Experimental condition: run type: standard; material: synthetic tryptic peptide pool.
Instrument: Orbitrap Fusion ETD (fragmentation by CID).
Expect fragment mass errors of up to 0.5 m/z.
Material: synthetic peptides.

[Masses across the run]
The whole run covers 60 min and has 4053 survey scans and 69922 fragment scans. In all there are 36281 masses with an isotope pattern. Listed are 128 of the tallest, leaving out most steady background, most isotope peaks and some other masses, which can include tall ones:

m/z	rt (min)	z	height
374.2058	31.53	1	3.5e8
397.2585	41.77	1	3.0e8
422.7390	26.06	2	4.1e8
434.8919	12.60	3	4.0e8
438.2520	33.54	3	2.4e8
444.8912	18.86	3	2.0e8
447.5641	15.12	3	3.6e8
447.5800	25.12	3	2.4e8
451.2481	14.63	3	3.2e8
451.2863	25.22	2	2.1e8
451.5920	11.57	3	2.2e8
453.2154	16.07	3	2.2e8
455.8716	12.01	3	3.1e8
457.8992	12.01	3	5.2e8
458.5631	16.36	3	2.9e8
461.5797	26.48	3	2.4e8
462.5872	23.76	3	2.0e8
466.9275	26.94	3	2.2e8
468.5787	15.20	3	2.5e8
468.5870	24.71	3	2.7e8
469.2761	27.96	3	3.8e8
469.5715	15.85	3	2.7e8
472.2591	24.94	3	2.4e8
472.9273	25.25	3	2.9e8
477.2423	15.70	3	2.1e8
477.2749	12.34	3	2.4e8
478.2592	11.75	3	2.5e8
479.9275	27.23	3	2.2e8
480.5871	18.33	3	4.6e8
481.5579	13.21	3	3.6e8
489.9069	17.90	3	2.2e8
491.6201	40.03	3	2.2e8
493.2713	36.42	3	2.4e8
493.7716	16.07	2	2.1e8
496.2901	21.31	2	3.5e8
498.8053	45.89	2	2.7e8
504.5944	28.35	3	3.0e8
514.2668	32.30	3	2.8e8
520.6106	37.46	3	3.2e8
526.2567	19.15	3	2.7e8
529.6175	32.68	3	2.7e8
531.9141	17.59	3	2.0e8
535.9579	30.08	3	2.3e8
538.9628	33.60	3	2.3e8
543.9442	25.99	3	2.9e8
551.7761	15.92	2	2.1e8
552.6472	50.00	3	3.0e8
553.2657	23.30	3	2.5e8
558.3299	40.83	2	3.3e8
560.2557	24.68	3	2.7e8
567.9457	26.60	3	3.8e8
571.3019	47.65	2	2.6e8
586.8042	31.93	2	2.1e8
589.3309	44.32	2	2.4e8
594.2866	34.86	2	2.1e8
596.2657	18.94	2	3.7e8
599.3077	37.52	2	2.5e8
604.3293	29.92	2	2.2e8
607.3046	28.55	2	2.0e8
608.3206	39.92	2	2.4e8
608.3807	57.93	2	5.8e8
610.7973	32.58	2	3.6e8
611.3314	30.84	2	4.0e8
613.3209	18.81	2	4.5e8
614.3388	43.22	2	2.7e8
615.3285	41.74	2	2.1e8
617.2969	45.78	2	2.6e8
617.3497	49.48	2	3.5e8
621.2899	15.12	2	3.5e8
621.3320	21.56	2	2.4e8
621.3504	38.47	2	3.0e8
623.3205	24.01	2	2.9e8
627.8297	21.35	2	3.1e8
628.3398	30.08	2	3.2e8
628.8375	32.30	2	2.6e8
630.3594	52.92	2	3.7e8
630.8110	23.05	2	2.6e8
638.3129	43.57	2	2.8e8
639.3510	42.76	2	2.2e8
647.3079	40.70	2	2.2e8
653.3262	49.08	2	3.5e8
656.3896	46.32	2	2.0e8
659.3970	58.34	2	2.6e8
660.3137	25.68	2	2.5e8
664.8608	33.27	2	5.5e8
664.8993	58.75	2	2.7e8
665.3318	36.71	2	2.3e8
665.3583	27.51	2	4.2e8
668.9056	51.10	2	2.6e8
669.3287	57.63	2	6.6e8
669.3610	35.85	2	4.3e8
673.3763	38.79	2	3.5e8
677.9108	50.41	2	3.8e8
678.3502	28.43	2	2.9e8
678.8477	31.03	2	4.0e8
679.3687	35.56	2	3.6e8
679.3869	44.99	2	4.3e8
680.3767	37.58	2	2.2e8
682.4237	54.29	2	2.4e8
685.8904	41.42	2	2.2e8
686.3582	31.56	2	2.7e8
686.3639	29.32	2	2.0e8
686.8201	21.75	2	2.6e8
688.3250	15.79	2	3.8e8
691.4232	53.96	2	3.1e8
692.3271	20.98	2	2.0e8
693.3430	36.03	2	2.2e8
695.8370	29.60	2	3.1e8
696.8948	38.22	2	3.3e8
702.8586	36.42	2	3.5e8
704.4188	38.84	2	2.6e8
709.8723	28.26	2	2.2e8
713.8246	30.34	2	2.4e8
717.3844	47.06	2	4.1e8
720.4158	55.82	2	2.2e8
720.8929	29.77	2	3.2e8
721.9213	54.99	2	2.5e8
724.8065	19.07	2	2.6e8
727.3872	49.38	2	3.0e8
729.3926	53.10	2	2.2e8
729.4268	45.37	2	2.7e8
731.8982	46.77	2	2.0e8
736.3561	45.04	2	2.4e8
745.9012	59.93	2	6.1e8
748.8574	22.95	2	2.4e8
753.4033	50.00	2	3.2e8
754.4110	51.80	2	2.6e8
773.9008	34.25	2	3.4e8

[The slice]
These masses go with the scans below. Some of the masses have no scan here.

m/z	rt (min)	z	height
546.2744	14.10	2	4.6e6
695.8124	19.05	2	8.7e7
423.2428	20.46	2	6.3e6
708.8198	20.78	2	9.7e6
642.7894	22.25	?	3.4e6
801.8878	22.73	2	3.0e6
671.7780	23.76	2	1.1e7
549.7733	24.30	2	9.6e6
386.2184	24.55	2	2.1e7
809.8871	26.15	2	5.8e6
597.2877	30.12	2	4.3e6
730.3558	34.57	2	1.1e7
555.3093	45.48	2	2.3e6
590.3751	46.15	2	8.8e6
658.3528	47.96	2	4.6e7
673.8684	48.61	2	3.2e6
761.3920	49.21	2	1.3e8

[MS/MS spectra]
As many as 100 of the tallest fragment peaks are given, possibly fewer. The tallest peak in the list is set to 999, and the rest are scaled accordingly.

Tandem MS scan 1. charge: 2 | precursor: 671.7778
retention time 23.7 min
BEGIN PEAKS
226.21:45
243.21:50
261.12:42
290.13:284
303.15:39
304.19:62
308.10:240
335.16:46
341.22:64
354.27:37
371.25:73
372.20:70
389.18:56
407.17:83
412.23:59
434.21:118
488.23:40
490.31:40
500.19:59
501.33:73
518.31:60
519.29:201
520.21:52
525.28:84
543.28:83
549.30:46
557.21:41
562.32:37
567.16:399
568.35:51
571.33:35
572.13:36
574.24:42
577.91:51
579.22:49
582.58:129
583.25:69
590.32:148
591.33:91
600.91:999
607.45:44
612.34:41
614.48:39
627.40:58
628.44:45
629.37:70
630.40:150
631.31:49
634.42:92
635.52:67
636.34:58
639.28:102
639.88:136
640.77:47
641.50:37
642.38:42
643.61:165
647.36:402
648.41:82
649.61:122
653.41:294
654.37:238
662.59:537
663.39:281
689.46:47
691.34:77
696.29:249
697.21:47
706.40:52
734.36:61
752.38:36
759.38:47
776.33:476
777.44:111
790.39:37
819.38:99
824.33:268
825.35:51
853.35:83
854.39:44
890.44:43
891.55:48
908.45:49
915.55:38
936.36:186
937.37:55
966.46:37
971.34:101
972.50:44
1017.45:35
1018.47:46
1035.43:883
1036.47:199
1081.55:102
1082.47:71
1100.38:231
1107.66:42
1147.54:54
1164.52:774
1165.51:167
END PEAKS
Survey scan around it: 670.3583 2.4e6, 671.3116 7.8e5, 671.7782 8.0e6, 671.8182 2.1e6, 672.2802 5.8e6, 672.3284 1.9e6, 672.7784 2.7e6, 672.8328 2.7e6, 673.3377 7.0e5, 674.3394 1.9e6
Assignment: NKEFQEC[+57.0215]VEC[+57.0215], 99%
Assigned peaks:
1035.43: b8+
1164.52: b9+
662.59: precursor-H2O++
776.33: b6+
647.36: b5+
567.16: y4+
290.13: y2-H2O+
824.33: y6+
696.29: y5+
308.10: y2+
1100.38: y8+
519.29: b4+
1036.47: b8+ M+1
936.36: b7+
1165.51: b9+ M+1
777.44: b6+ M+1
971.34: y7+
407.17: y3+
648.41: b5+ M+1
501.33: b4-H2O+
372.20: b3+
629.37: b5-H2O+
389.18: y3-H2O+
937.37: b7+ M+1
1147.54: b9-NH3+
520.21: b4+ M+1
568.35: y4+ M+1
825.35: y6+ M+1
243.21: b2+
908.45: a7+
697.21: y5+ M+1
759.38: b6-NH3+
1018.47: b8-NH3+
226.21: b2-NH3+
972.50: y7+ M+1
354.27: b3-H2O+
1017.45: b8-H2O+

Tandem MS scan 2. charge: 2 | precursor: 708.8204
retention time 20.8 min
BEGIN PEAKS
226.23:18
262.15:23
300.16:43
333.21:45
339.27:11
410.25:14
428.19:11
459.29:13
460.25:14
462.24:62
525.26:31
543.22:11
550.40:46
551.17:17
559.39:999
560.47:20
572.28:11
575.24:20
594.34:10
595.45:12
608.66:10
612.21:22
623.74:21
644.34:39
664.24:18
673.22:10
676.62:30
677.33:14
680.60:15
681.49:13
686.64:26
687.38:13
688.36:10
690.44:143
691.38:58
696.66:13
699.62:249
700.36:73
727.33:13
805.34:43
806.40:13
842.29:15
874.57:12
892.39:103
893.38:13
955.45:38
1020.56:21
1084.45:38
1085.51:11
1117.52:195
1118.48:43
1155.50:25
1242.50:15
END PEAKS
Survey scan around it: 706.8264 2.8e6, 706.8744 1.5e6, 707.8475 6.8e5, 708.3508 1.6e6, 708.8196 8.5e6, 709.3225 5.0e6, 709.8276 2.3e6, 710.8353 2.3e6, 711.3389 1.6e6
Assignment: [+26.0157]-SGEPQSDDIEASR, 85% / none of these, 15%
Assigned peaks:
559.39: y10++
699.62: precursor-H2O++
1117.52: y10+
690.44: y6+
892.39: y8+
462.24: y4+
691.38: y6+ M+1
550.40: y10-H2O++
333.21: y3+
1118.48: y10+ M+1
805.34: y7+
300.16: b3+
955.45: b9+
1084.45: b10+
525.26: b5+
1155.50: b11+
262.15: y2+
612.21: b6+
1020.56: y9+
623.74: y11++
1242.50: b12+
842.29: b8+
893.38: y8+ M+1
806.40: y7+ M+1
727.33: b7+
1085.51: b10+ M+1

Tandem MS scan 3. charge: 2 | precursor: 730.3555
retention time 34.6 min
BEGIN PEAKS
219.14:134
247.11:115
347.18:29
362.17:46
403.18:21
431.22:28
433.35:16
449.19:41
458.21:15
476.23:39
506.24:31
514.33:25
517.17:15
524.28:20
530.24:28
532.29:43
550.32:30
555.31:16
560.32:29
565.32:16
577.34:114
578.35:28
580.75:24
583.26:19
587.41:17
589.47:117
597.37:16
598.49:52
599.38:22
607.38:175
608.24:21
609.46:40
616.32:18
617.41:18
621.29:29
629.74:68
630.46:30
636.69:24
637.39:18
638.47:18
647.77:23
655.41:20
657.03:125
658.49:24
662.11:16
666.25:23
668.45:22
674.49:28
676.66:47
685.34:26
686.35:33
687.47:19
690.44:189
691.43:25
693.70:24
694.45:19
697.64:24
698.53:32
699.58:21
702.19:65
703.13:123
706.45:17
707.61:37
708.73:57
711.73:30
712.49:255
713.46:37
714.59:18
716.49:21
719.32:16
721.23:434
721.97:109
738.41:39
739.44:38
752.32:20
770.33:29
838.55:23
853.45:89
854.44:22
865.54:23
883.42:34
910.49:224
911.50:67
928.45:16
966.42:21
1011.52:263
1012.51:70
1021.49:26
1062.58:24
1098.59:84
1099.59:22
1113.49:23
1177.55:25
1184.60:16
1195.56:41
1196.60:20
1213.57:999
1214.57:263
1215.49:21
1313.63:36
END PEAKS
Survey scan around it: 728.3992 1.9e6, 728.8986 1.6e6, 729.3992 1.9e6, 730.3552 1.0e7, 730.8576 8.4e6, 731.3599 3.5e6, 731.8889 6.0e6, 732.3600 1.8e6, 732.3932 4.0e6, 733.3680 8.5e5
Assignment: FVN[+0.9840]STGYLTEAEK, 99%
Assigned peaks:
1213.57: y11+
721.23: precursor-H2O++
1011.52: y9+
1214.57: y11+ M+1
910.49: y8+
690.44: y6+
607.38: b6+ or y11++
219.14: a2+
657.03: y12++
247.11: b2+
577.34: y5+
853.45: y7+
1098.59: y10+
1012.51: y9+ M+1
911.50: y8+ M+1
362.17: b3+
532.29: b5-H2O+
449.19: b4+
1195.56: y11-H2O+
476.23: y4+
1313.63: b12+
883.42: b8+
506.24: y9++
550.32: b5+
347.18: y3+
770.33: b7+
560.32: y5-NH3+
578.35: y5+ M+1
431.22: b4-H2O+
691.43: y6+ M+1
1113.49: b10+
1099.59: y10+ M+1
854.44: y7+ M+1
966.42: b9-H2O+
752.32: b7-H2O+
1184.60: b11+

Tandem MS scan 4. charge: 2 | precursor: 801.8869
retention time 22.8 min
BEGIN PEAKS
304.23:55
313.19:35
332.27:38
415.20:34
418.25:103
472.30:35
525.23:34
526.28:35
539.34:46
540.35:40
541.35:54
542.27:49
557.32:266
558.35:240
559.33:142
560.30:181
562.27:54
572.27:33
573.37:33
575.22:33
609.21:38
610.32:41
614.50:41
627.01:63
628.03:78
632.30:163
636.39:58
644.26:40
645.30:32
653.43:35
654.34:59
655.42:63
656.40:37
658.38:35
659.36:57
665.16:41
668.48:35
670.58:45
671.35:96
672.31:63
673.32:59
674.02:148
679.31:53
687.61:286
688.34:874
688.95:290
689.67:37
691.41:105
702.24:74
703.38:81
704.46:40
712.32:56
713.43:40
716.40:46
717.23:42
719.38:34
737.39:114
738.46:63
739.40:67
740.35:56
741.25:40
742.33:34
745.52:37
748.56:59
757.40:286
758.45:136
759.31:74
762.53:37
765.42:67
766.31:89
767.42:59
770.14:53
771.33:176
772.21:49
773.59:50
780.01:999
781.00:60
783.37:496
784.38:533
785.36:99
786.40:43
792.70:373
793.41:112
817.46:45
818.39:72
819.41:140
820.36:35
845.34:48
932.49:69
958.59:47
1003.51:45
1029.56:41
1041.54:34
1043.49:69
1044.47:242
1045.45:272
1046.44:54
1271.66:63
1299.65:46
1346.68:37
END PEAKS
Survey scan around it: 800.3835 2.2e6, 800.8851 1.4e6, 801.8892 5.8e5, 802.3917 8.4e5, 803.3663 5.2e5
Assignment: [+26.0157]-TETQNALKEEEER, 75% / none of these, 25%
Assigned peaks:
784.38: b7+
792.70: precursor-H2O++
674.02: y11++
819.41: y6+
691.41: y5+
785.36: b7+ M+1
671.35: b6+
766.31: b7-H2O+
932.49: y7+
654.34: b6-NH3+
304.23: y2+
562.27: y4+
1299.65: b11+
1003.51: y8+
1346.68: y11+
820.36: y6+ M+1
415.20: y3-H2O+
1041.54: b9+
572.27: a5+

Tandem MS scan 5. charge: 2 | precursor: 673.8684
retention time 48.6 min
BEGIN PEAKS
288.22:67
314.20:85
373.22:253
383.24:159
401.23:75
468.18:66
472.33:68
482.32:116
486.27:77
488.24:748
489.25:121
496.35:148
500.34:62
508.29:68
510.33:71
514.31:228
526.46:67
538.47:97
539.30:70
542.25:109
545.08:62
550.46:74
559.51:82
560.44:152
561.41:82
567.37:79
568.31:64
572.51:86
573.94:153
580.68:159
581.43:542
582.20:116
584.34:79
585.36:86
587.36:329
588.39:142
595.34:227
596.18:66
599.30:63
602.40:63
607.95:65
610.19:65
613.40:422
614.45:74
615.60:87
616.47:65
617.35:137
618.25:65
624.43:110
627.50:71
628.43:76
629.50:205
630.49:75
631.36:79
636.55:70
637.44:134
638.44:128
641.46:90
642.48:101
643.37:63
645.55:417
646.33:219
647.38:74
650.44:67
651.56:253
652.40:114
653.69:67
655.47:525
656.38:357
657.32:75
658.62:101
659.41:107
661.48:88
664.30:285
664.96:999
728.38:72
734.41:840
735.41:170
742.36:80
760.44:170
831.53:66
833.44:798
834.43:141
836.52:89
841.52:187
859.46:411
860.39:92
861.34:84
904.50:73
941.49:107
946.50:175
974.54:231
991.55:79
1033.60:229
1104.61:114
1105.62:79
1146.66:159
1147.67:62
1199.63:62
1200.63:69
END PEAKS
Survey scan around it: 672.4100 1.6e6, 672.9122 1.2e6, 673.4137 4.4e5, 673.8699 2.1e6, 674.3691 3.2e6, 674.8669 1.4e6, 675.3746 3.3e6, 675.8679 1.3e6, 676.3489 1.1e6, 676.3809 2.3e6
Assignment: AELSLVFVDKPE, 99%
Assigned peaks:
664.96: precursor-H2O++
734.41: y6+
833.44: y7+
488.24: y4+
613.40: b6+
859.46: b8+
587.36: y5+
373.22: y3+
974.54: b9+
1033.60: y9+
514.31: b5+
595.34: b6-H2O+
841.52: b8-H2O+
946.50: y8+
760.44: b7+
735.41: y6+ M+1
383.24: b4-H2O+
1146.66: y10+
573.94: y10++
496.35: b5-H2O+
588.39: y5+ M+1
834.43: y7+ M+1
489.25: y4+ M+1
860.39: b8+ M+1
585.36: a6+
314.20: b3+
742.36: b7-H2O+
486.27: a5+
401.23: b4+
614.45: b6+ M+1
596.18: b6-H2O+ M+1
831.53: a8+
1147.67: y10+ M+1
1199.63: b11+

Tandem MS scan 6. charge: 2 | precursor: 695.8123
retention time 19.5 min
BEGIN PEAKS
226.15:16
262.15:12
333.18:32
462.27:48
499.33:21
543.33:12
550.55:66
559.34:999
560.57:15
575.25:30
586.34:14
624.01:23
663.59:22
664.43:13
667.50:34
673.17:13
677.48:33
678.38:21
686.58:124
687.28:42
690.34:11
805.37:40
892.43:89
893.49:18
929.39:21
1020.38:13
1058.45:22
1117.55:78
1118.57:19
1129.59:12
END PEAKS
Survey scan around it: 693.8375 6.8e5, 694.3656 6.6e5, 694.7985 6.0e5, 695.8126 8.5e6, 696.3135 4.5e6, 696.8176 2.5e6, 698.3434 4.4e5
Relative to scan 2, the neutral mass is about 26.02 Da lighter. Shared peaks include that scan's y2+, y3+, y4+, y7+, y8+, y10+, y10++ and y11++. Shifted by that mass: that scan's b5+ to 499.33, b6+ to 586.34, b9+ to 929.39, b10+ to 1058.45.
Assignment: SGEPQSDDIEASR, 99%
Assigned peaks:
559.34: y10++
686.58: precursor-H2O++
892.43: y8+
1117.55: y10+
462.27: y4+
805.37: y7+
333.18: y3+
575.25: y5+
624.01: y11++
1058.45: b10+
499.33: b5+
929.39: b9+
1118.57: y10+ M+1
893.49: y8+ M+1
586.34: b6+
262.15: y2+

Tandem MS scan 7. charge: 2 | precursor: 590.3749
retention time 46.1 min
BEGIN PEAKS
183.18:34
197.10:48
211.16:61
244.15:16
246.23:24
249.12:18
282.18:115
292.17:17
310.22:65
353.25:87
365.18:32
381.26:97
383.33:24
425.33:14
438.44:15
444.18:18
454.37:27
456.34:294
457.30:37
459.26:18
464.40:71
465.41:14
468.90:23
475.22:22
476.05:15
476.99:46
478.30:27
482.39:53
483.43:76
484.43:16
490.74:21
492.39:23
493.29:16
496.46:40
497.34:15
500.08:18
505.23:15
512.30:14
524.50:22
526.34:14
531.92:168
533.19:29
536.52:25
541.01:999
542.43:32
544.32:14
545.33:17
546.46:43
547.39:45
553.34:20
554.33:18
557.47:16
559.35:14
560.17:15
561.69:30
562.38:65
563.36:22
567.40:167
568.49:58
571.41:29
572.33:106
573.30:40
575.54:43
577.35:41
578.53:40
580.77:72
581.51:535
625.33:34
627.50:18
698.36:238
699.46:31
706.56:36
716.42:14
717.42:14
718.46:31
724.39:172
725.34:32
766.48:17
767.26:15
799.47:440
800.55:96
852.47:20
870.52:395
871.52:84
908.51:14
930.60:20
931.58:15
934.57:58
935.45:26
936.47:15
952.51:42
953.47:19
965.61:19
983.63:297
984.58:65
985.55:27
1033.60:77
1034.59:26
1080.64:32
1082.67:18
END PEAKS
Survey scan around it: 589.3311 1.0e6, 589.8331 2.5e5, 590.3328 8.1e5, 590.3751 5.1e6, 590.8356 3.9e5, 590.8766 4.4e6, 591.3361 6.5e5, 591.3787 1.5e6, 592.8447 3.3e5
Assignment: VPLATLEPLVK, 99%
Assigned peaks:
541.01: y10++
581.51: precursor-H2O++
799.47: y7+
870.52: y8+
983.63: y9+
456.34: y4+
698.36: y6+
724.39: b7+
531.92: y10-H2O++
567.40: y5-H2O+ or a6+
282.18: a3+
381.26: b4+
800.55: y7+ M+1
353.25: a4+
871.52: y8+ M+1
1033.60: b10+
310.22: b3+
984.58: y9+ M+1
934.57: b9+
482.39: b5+
197.10: b2+
577.35: b6-H2O+
457.30: y4+ M+1
725.34: b7+ M+1
1080.64: y10+
699.46: y6+ M+1
935.45: b9+ M+1
1034.59: b10+ M+1
246.23: y2+
852.47: y8-H2O+

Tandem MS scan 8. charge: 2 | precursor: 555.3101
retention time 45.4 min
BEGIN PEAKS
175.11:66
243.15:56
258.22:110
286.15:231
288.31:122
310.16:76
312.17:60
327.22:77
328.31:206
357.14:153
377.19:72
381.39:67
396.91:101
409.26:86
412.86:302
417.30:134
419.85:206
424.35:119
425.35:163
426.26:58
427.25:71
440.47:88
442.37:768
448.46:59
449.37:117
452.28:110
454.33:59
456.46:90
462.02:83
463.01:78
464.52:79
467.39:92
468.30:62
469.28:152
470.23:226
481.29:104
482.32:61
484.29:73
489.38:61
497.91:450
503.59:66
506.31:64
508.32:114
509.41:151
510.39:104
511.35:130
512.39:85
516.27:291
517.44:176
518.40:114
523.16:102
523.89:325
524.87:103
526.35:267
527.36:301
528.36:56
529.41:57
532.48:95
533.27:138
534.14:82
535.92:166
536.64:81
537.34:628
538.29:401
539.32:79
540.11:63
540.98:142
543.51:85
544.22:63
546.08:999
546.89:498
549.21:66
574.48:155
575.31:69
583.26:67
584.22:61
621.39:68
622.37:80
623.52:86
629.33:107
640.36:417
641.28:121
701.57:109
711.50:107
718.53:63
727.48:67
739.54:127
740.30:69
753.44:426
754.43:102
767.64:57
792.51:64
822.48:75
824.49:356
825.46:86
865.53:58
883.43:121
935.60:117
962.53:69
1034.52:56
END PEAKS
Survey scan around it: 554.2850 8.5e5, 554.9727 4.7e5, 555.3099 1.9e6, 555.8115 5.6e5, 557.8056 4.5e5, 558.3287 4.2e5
Assignment: DGLALNTHLR, 99%
Assigned peaks:
546.08: precursor-H2O++
497.91: y9++
753.44: y6+
640.36: y5+
824.49: y7+
412.86: y7++
526.35: y4+
286.15: b3+
470.23: b5+
425.35: y3+
357.14: b4+
469.28: y8++
288.31: y2+
641.28: y5+ M+1
935.60: b9+
508.32: y4-H2O+
258.22: a3+
452.28: b5-H2O+
754.43: y6+ M+1
825.46: y7+ M+1
622.37: y5-H2O+
822.48: b8+
377.19: y6++
175.11: y1+
426.26: y3+ M+1

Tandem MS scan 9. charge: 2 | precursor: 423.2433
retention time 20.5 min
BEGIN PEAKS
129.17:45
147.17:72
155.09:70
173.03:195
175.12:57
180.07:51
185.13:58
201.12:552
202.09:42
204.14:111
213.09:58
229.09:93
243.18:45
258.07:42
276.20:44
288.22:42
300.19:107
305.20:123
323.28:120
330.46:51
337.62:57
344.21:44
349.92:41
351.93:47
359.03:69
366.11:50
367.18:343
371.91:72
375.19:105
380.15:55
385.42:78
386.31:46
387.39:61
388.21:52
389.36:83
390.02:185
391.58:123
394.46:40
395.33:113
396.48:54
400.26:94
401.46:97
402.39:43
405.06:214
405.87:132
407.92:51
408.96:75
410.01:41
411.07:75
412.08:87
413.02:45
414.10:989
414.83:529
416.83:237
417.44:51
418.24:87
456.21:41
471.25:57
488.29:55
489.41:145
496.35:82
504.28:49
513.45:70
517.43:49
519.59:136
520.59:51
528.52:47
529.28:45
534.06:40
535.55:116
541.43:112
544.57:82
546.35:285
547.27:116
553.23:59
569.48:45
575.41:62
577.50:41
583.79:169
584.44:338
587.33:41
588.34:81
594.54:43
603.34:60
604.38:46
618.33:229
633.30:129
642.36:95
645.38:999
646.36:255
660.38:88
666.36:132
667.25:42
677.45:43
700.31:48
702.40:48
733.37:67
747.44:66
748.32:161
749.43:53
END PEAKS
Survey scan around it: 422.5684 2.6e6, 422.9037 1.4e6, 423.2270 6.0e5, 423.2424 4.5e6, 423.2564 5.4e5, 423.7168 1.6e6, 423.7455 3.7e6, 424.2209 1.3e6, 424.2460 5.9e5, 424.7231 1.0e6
Assignment: AEVQLTGK, 99%
Assigned peaks:
645.38: y6+
414.10: precursor-H2O++
201.12: b2+
546.35: y5+
646.36: y6+ M+1
173.03: a2+
305.20: y3+
323.28: y6++
547.27: y5+ M+1
541.43: b5+
204.14: y2+
300.19: b3+
642.36: b6+
400.26: y4-H2O+ or a4+
418.24: y4+
147.17: y1+

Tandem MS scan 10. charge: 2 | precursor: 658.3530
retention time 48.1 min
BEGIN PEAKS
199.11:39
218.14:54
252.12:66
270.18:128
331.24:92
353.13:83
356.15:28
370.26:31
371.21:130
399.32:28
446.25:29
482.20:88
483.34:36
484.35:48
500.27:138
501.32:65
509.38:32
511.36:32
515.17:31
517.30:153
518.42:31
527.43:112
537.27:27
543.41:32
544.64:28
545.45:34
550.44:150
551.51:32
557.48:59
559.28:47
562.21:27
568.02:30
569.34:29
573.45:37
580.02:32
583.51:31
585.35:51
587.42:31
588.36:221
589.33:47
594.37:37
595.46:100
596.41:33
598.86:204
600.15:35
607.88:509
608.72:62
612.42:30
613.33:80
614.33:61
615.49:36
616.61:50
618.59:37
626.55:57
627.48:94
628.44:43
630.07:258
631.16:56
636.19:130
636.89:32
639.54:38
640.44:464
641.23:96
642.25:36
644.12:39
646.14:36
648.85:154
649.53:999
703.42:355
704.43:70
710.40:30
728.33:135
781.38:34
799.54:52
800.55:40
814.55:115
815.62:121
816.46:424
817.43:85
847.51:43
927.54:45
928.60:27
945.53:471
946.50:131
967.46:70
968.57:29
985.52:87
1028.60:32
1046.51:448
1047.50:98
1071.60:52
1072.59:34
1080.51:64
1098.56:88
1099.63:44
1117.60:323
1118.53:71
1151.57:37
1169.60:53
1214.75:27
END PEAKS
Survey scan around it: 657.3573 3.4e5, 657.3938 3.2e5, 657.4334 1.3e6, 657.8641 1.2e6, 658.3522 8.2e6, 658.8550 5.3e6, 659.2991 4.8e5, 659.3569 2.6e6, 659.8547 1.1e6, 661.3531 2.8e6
Assignment: TPATELDAWLAK, 99%
Assigned peaks:
649.53: precursor-H2O++
607.88: y11++
945.53: y8+
1046.51: y9+
816.46: y7+
703.42: y6+
1117.60: y10+
588.36: y5+
598.86: y11-H2O++
517.30: y4+
550.44: y10-H2O++
500.27: b5+
728.33: b7+
946.50: y8+ M+1
371.21: b4+
270.18: b3+
1047.50: y9+ M+1
331.24: y3+
482.20: b5-H2O+
1098.56: b10+
985.52: b9+
817.43: y7+ M+1
353.13: b4-H2O+
613.33: b6+
1118.53: y10+ M+1
704.43: y6+ M+1
967.46: b9-H2O+
252.12: b3-H2O+
1080.51: b10-H2O+
218.14: y2+
1169.60: b11+
589.33: y5+ M+1
927.54: y8-H2O+
199.11: b2+
1151.57: b11-H2O+
483.34: b5-H2O+ M+1
781.38: b8-H2O+
1028.60: y9-H2O+
518.42: y4+ M+1
710.40: b7-H2O+
968.57: b9-H2O+ M+1
928.60: y8-H2O+ M+1

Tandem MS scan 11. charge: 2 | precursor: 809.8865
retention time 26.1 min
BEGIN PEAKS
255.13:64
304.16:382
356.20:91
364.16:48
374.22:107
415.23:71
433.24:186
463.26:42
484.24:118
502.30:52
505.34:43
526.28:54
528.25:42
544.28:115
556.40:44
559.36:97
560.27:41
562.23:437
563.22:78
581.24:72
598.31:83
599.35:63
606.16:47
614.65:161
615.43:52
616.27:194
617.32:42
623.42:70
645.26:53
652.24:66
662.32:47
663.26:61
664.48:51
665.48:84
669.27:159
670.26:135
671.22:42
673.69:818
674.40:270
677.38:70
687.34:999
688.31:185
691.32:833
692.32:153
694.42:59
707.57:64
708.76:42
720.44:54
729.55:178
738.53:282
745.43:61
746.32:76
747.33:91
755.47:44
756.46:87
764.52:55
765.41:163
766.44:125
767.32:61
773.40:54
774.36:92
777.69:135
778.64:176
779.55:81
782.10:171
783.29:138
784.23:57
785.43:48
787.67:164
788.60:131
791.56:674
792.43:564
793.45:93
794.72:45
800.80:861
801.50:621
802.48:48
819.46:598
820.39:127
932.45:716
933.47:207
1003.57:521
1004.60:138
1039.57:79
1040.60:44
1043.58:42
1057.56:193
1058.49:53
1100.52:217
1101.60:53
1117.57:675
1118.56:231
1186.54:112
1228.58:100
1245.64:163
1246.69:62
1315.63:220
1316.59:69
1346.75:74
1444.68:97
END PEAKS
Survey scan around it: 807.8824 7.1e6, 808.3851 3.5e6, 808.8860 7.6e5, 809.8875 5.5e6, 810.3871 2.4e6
Assignment: [+42.0106]-TETQNALKEEEER, 85% / none of these, 15%
Assigned peaks:
687.34: b6+
800.80: precursor-H2O++
691.32: y5+
673.69: y11++
932.45: y7+
1117.57: y9+
819.46: y6+
1003.57: y8+
562.23: y4+
304.16: y2+
738.53: y12++
1118.56: y9+ M+1
1315.63: b11+
1100.52: y9-NH3+
933.47: y7+ M+1
616.27: b5+
1057.56: b9+
433.24: y3+
688.31: b6+ M+1
729.55: y12-H2O++
1245.64: y10+
669.27: b6-H2O+
692.32: y5+ M+1
1004.60: y8+ M+1
820.39: y6+ M+1
484.24: b4-H2O+
544.28: y4-H2O+
1186.54: b10+
374.22: b3+
1228.58: y10-NH3+
1444.68: b12+
559.36: y9++
356.20: b3-H2O+
598.31: b5-H2O+
1039.57: b9-H2O+
563.22: y4+ M+1
1346.75: y11+
415.23: y3-H2O+
623.42: y10++
1316.59: b11+ M+1
255.13: b2-H2O+
1246.69: y10+ M+1
1101.60: y9-NH3+ M+1
1058.49: b9+ M+1
617.32: b5+ M+1

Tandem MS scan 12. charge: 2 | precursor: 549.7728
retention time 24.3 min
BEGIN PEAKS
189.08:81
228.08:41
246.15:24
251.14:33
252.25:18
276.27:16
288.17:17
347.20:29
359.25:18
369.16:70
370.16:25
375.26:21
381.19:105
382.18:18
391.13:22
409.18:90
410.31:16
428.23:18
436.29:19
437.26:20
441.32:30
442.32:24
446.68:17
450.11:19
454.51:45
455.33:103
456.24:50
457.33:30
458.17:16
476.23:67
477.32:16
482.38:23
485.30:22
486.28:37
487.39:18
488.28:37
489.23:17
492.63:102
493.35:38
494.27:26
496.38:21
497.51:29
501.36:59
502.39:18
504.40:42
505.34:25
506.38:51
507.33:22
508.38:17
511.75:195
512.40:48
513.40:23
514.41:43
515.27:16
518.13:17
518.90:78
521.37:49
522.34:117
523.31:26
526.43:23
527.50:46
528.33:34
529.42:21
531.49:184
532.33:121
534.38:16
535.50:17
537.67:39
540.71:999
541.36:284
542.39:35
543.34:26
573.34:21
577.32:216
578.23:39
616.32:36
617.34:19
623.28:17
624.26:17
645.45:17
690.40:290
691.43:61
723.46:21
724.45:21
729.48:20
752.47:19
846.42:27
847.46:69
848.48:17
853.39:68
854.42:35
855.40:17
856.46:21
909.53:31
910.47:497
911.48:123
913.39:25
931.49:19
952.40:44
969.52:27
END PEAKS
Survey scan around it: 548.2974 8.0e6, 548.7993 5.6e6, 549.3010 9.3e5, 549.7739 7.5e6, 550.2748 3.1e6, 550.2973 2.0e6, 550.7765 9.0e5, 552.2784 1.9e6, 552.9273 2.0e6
Relative to scan 3, the neutral mass is about 361.17 Da lighter. Shared peaks include scan 3's y3+, y4+, y5+, y6+, y7+ and y8+. Moved by the same mass: that scan's b5+ to 189.08 (b2+ here), b7+ to 409.18 (b4+ here), b8+ to 522.34 (b5+ here), b12+ to 952.40 (b9+ here).
Assignment: STGYLTEAEK, 99%
Assigned peaks:
540.71: precursor-H2O++
910.47: y8+
690.40: y6+
577.32: y5+
911.48: y8+ M+1
522.34: b5+
381.19: a4+
409.18: b4+
189.08: b2+
853.39: y7+
476.23: y4+
691.43: y6+ M+1
952.40: b9+
228.08: b3-H2O+
578.23: y5+ M+1
854.42: y7+ M+1
347.20: y3+
523.31: b5+ M+1
246.15: b3+
391.13: b4-H2O+
410.31: b4+ M+1
477.32: y4+ M+1

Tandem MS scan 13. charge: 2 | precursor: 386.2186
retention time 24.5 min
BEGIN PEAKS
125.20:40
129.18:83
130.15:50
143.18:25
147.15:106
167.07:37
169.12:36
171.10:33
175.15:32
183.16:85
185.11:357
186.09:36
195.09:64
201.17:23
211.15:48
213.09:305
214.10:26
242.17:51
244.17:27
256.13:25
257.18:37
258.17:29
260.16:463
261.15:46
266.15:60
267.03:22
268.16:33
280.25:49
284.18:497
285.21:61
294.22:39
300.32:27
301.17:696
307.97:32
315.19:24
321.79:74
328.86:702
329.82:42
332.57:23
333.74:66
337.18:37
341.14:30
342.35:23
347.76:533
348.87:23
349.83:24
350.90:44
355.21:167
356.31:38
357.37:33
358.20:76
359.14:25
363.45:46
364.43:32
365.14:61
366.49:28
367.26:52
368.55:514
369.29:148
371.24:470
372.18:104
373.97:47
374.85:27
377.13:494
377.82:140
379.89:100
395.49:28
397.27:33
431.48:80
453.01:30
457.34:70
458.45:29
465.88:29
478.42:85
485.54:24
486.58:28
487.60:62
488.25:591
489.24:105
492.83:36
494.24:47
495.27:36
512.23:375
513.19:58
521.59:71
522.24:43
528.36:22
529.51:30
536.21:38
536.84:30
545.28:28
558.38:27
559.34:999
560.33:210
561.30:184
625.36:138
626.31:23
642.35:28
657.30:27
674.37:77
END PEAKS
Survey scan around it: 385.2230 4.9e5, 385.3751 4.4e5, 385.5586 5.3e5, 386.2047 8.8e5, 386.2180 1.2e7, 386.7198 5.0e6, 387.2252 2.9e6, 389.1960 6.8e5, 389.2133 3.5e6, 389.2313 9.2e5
Assignment: DPALDLK, 55% / DPAVELK, 30% / none of these, 15%
Another sequence also explains some of the peaks.
Assigned peaks under the best match:
559.34: y5+
328.86: y6++
488.25: y4+
284.18: b3+
377.13: precursor-H2O++
260.16: y2+
512.23: b5+
185.11: a2+
213.09: b2+
560.33: y5+ M+1
625.36: b6+
147.15: y1+
489.24: y4+ M+1
129.18: y1-H2O+
195.09: b2-H2O+
266.15: b3-H2O+
513.19: b5+ M+1
494.24: b5-H2O+
397.27: b4+
256.13: a3+
626.31: b6+ M+1

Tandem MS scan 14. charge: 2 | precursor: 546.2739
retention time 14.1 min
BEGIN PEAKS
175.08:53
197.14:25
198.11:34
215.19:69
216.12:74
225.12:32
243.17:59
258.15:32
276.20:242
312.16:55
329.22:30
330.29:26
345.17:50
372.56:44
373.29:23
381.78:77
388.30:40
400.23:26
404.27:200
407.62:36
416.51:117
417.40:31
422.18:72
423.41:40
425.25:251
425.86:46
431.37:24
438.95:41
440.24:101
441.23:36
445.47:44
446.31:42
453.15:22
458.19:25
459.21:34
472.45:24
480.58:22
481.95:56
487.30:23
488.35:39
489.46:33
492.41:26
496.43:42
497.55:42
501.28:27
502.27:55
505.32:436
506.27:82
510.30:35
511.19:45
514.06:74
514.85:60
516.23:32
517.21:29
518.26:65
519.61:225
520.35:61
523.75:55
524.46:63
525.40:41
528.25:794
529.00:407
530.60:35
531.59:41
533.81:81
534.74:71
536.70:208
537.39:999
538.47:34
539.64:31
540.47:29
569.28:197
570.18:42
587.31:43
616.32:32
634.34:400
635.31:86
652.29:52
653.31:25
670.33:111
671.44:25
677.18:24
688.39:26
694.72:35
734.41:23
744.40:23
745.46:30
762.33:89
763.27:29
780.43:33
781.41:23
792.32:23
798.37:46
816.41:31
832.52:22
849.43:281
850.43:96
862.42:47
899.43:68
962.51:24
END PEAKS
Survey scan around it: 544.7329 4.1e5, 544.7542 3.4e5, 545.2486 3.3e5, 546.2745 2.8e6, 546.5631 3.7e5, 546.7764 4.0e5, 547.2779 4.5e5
Assignment: ELSQETQTR, 99%
Assigned peaks:
537.39: precursor-H2O++
505.32: y4+
634.34: y5+
849.43: y7+
425.25: y7++
276.20: y2+
404.27: y3+
569.28: b5-H2O+
670.33: b6-H2O+
440.24: b4-H2O+
850.43: y7+ M+1
762.33: y6+
635.31: y5+ M+1
506.27: y4+ M+1
215.19: a2+
899.43: b8-H2O+
243.17: b2+
312.16: b3-H2O+
175.08: y1+
798.37: b7-H2O+
587.31: b5+
258.15: y2-H2O+
225.12: b2-H2O+
616.32: y5-H2O+
816.41: b7+
763.27: y6+ M+1
688.39: b6+
458.19: b4+
671.44: b6-H2O+ M+1
962.51: y8+
744.40: y6-H2O+
487.30: y4-H2O+

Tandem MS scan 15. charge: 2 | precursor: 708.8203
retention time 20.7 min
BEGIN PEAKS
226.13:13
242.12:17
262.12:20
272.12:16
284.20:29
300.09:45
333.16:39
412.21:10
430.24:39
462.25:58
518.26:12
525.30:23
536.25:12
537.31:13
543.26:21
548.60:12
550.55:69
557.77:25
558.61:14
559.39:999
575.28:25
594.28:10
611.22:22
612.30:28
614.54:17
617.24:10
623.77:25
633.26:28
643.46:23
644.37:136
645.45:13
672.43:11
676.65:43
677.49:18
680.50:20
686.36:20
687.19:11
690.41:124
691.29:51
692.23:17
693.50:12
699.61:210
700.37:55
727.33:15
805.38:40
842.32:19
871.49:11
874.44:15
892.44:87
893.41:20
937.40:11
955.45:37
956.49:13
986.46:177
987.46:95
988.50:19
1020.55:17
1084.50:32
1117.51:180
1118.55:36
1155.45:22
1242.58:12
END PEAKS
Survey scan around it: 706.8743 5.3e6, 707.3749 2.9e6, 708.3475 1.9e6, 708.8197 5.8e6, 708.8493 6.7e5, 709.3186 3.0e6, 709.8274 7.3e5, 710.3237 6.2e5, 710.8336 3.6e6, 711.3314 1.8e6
The same precursor as scan 2 and at about the same time. The peaks in common include scan 2's y3+, y4+, y6+, y7+, y8+, y10+, y10++ and y11++.
Assignment: [+26.0157]-SGEPQSDDIEASR, 85% / none of these, 15%
Assigned peaks:
559.39: y10++
699.61: precursor-H2O++
1117.51: y10+
690.41: y6+
892.44: y8+
462.25: y4+
691.29: y6+ M+1
300.09: b3+
805.38: y7+
333.16: y3+
955.45: b9+
1118.55: y10+ M+1
1084.50: b10+
612.30: b6+
623.77: y11++
575.28: y5+
525.30: b5+
1155.45: b11+
893.41: y8+ M+1
842.32: b8+
727.33: b7+
956.49: b9+ M+1
1242.58: b12+

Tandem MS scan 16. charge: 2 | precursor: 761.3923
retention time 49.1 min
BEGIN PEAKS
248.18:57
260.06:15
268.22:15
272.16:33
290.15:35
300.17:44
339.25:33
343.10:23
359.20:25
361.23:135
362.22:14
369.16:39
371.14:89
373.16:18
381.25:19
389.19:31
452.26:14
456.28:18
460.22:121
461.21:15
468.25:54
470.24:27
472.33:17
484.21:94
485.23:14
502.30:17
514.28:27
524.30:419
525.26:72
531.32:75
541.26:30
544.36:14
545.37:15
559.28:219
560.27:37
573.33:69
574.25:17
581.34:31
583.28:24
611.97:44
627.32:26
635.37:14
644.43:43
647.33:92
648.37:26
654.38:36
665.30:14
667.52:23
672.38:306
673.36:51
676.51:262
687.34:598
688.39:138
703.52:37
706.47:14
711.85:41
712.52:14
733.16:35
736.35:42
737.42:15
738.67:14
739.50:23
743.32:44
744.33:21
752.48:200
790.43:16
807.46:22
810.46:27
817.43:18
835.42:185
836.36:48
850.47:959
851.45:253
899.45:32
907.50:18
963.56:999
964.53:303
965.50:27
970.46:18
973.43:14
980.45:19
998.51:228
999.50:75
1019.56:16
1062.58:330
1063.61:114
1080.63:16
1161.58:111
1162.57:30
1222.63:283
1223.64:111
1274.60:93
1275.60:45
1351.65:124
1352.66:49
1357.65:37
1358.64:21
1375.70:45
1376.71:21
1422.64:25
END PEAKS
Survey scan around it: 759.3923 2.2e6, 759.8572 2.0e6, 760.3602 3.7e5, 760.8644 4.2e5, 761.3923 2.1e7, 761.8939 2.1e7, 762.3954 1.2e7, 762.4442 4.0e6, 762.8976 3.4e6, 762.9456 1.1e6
Assignment: unidentified

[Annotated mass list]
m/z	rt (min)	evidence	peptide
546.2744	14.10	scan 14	ELSQETQTR
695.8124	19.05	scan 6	SGEPQSDDIEASR
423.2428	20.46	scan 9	AEVQLTGK
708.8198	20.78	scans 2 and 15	[+26.0157]-SGEPQSDDIEASR
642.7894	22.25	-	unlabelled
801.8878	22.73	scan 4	[+26.0157]-TETQNALKEEEER (uncertain)
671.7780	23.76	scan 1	NKEFQEC[+57.0215]VEC[+57.0215]
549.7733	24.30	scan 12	STGYLTEAEK
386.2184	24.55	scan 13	DPALDLK (uncertain)
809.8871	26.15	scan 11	[+42.0106]-TETQNALKEEEER
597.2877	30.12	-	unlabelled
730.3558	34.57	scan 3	FVN[+0.9840]STGYLTEAEK
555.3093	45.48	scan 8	DGLALNTHLR
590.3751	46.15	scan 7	VPLATLEPLVK
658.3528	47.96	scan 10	TPATELDAWLAK
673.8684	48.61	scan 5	AELSLVFVDKPE
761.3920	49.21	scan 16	unlabelled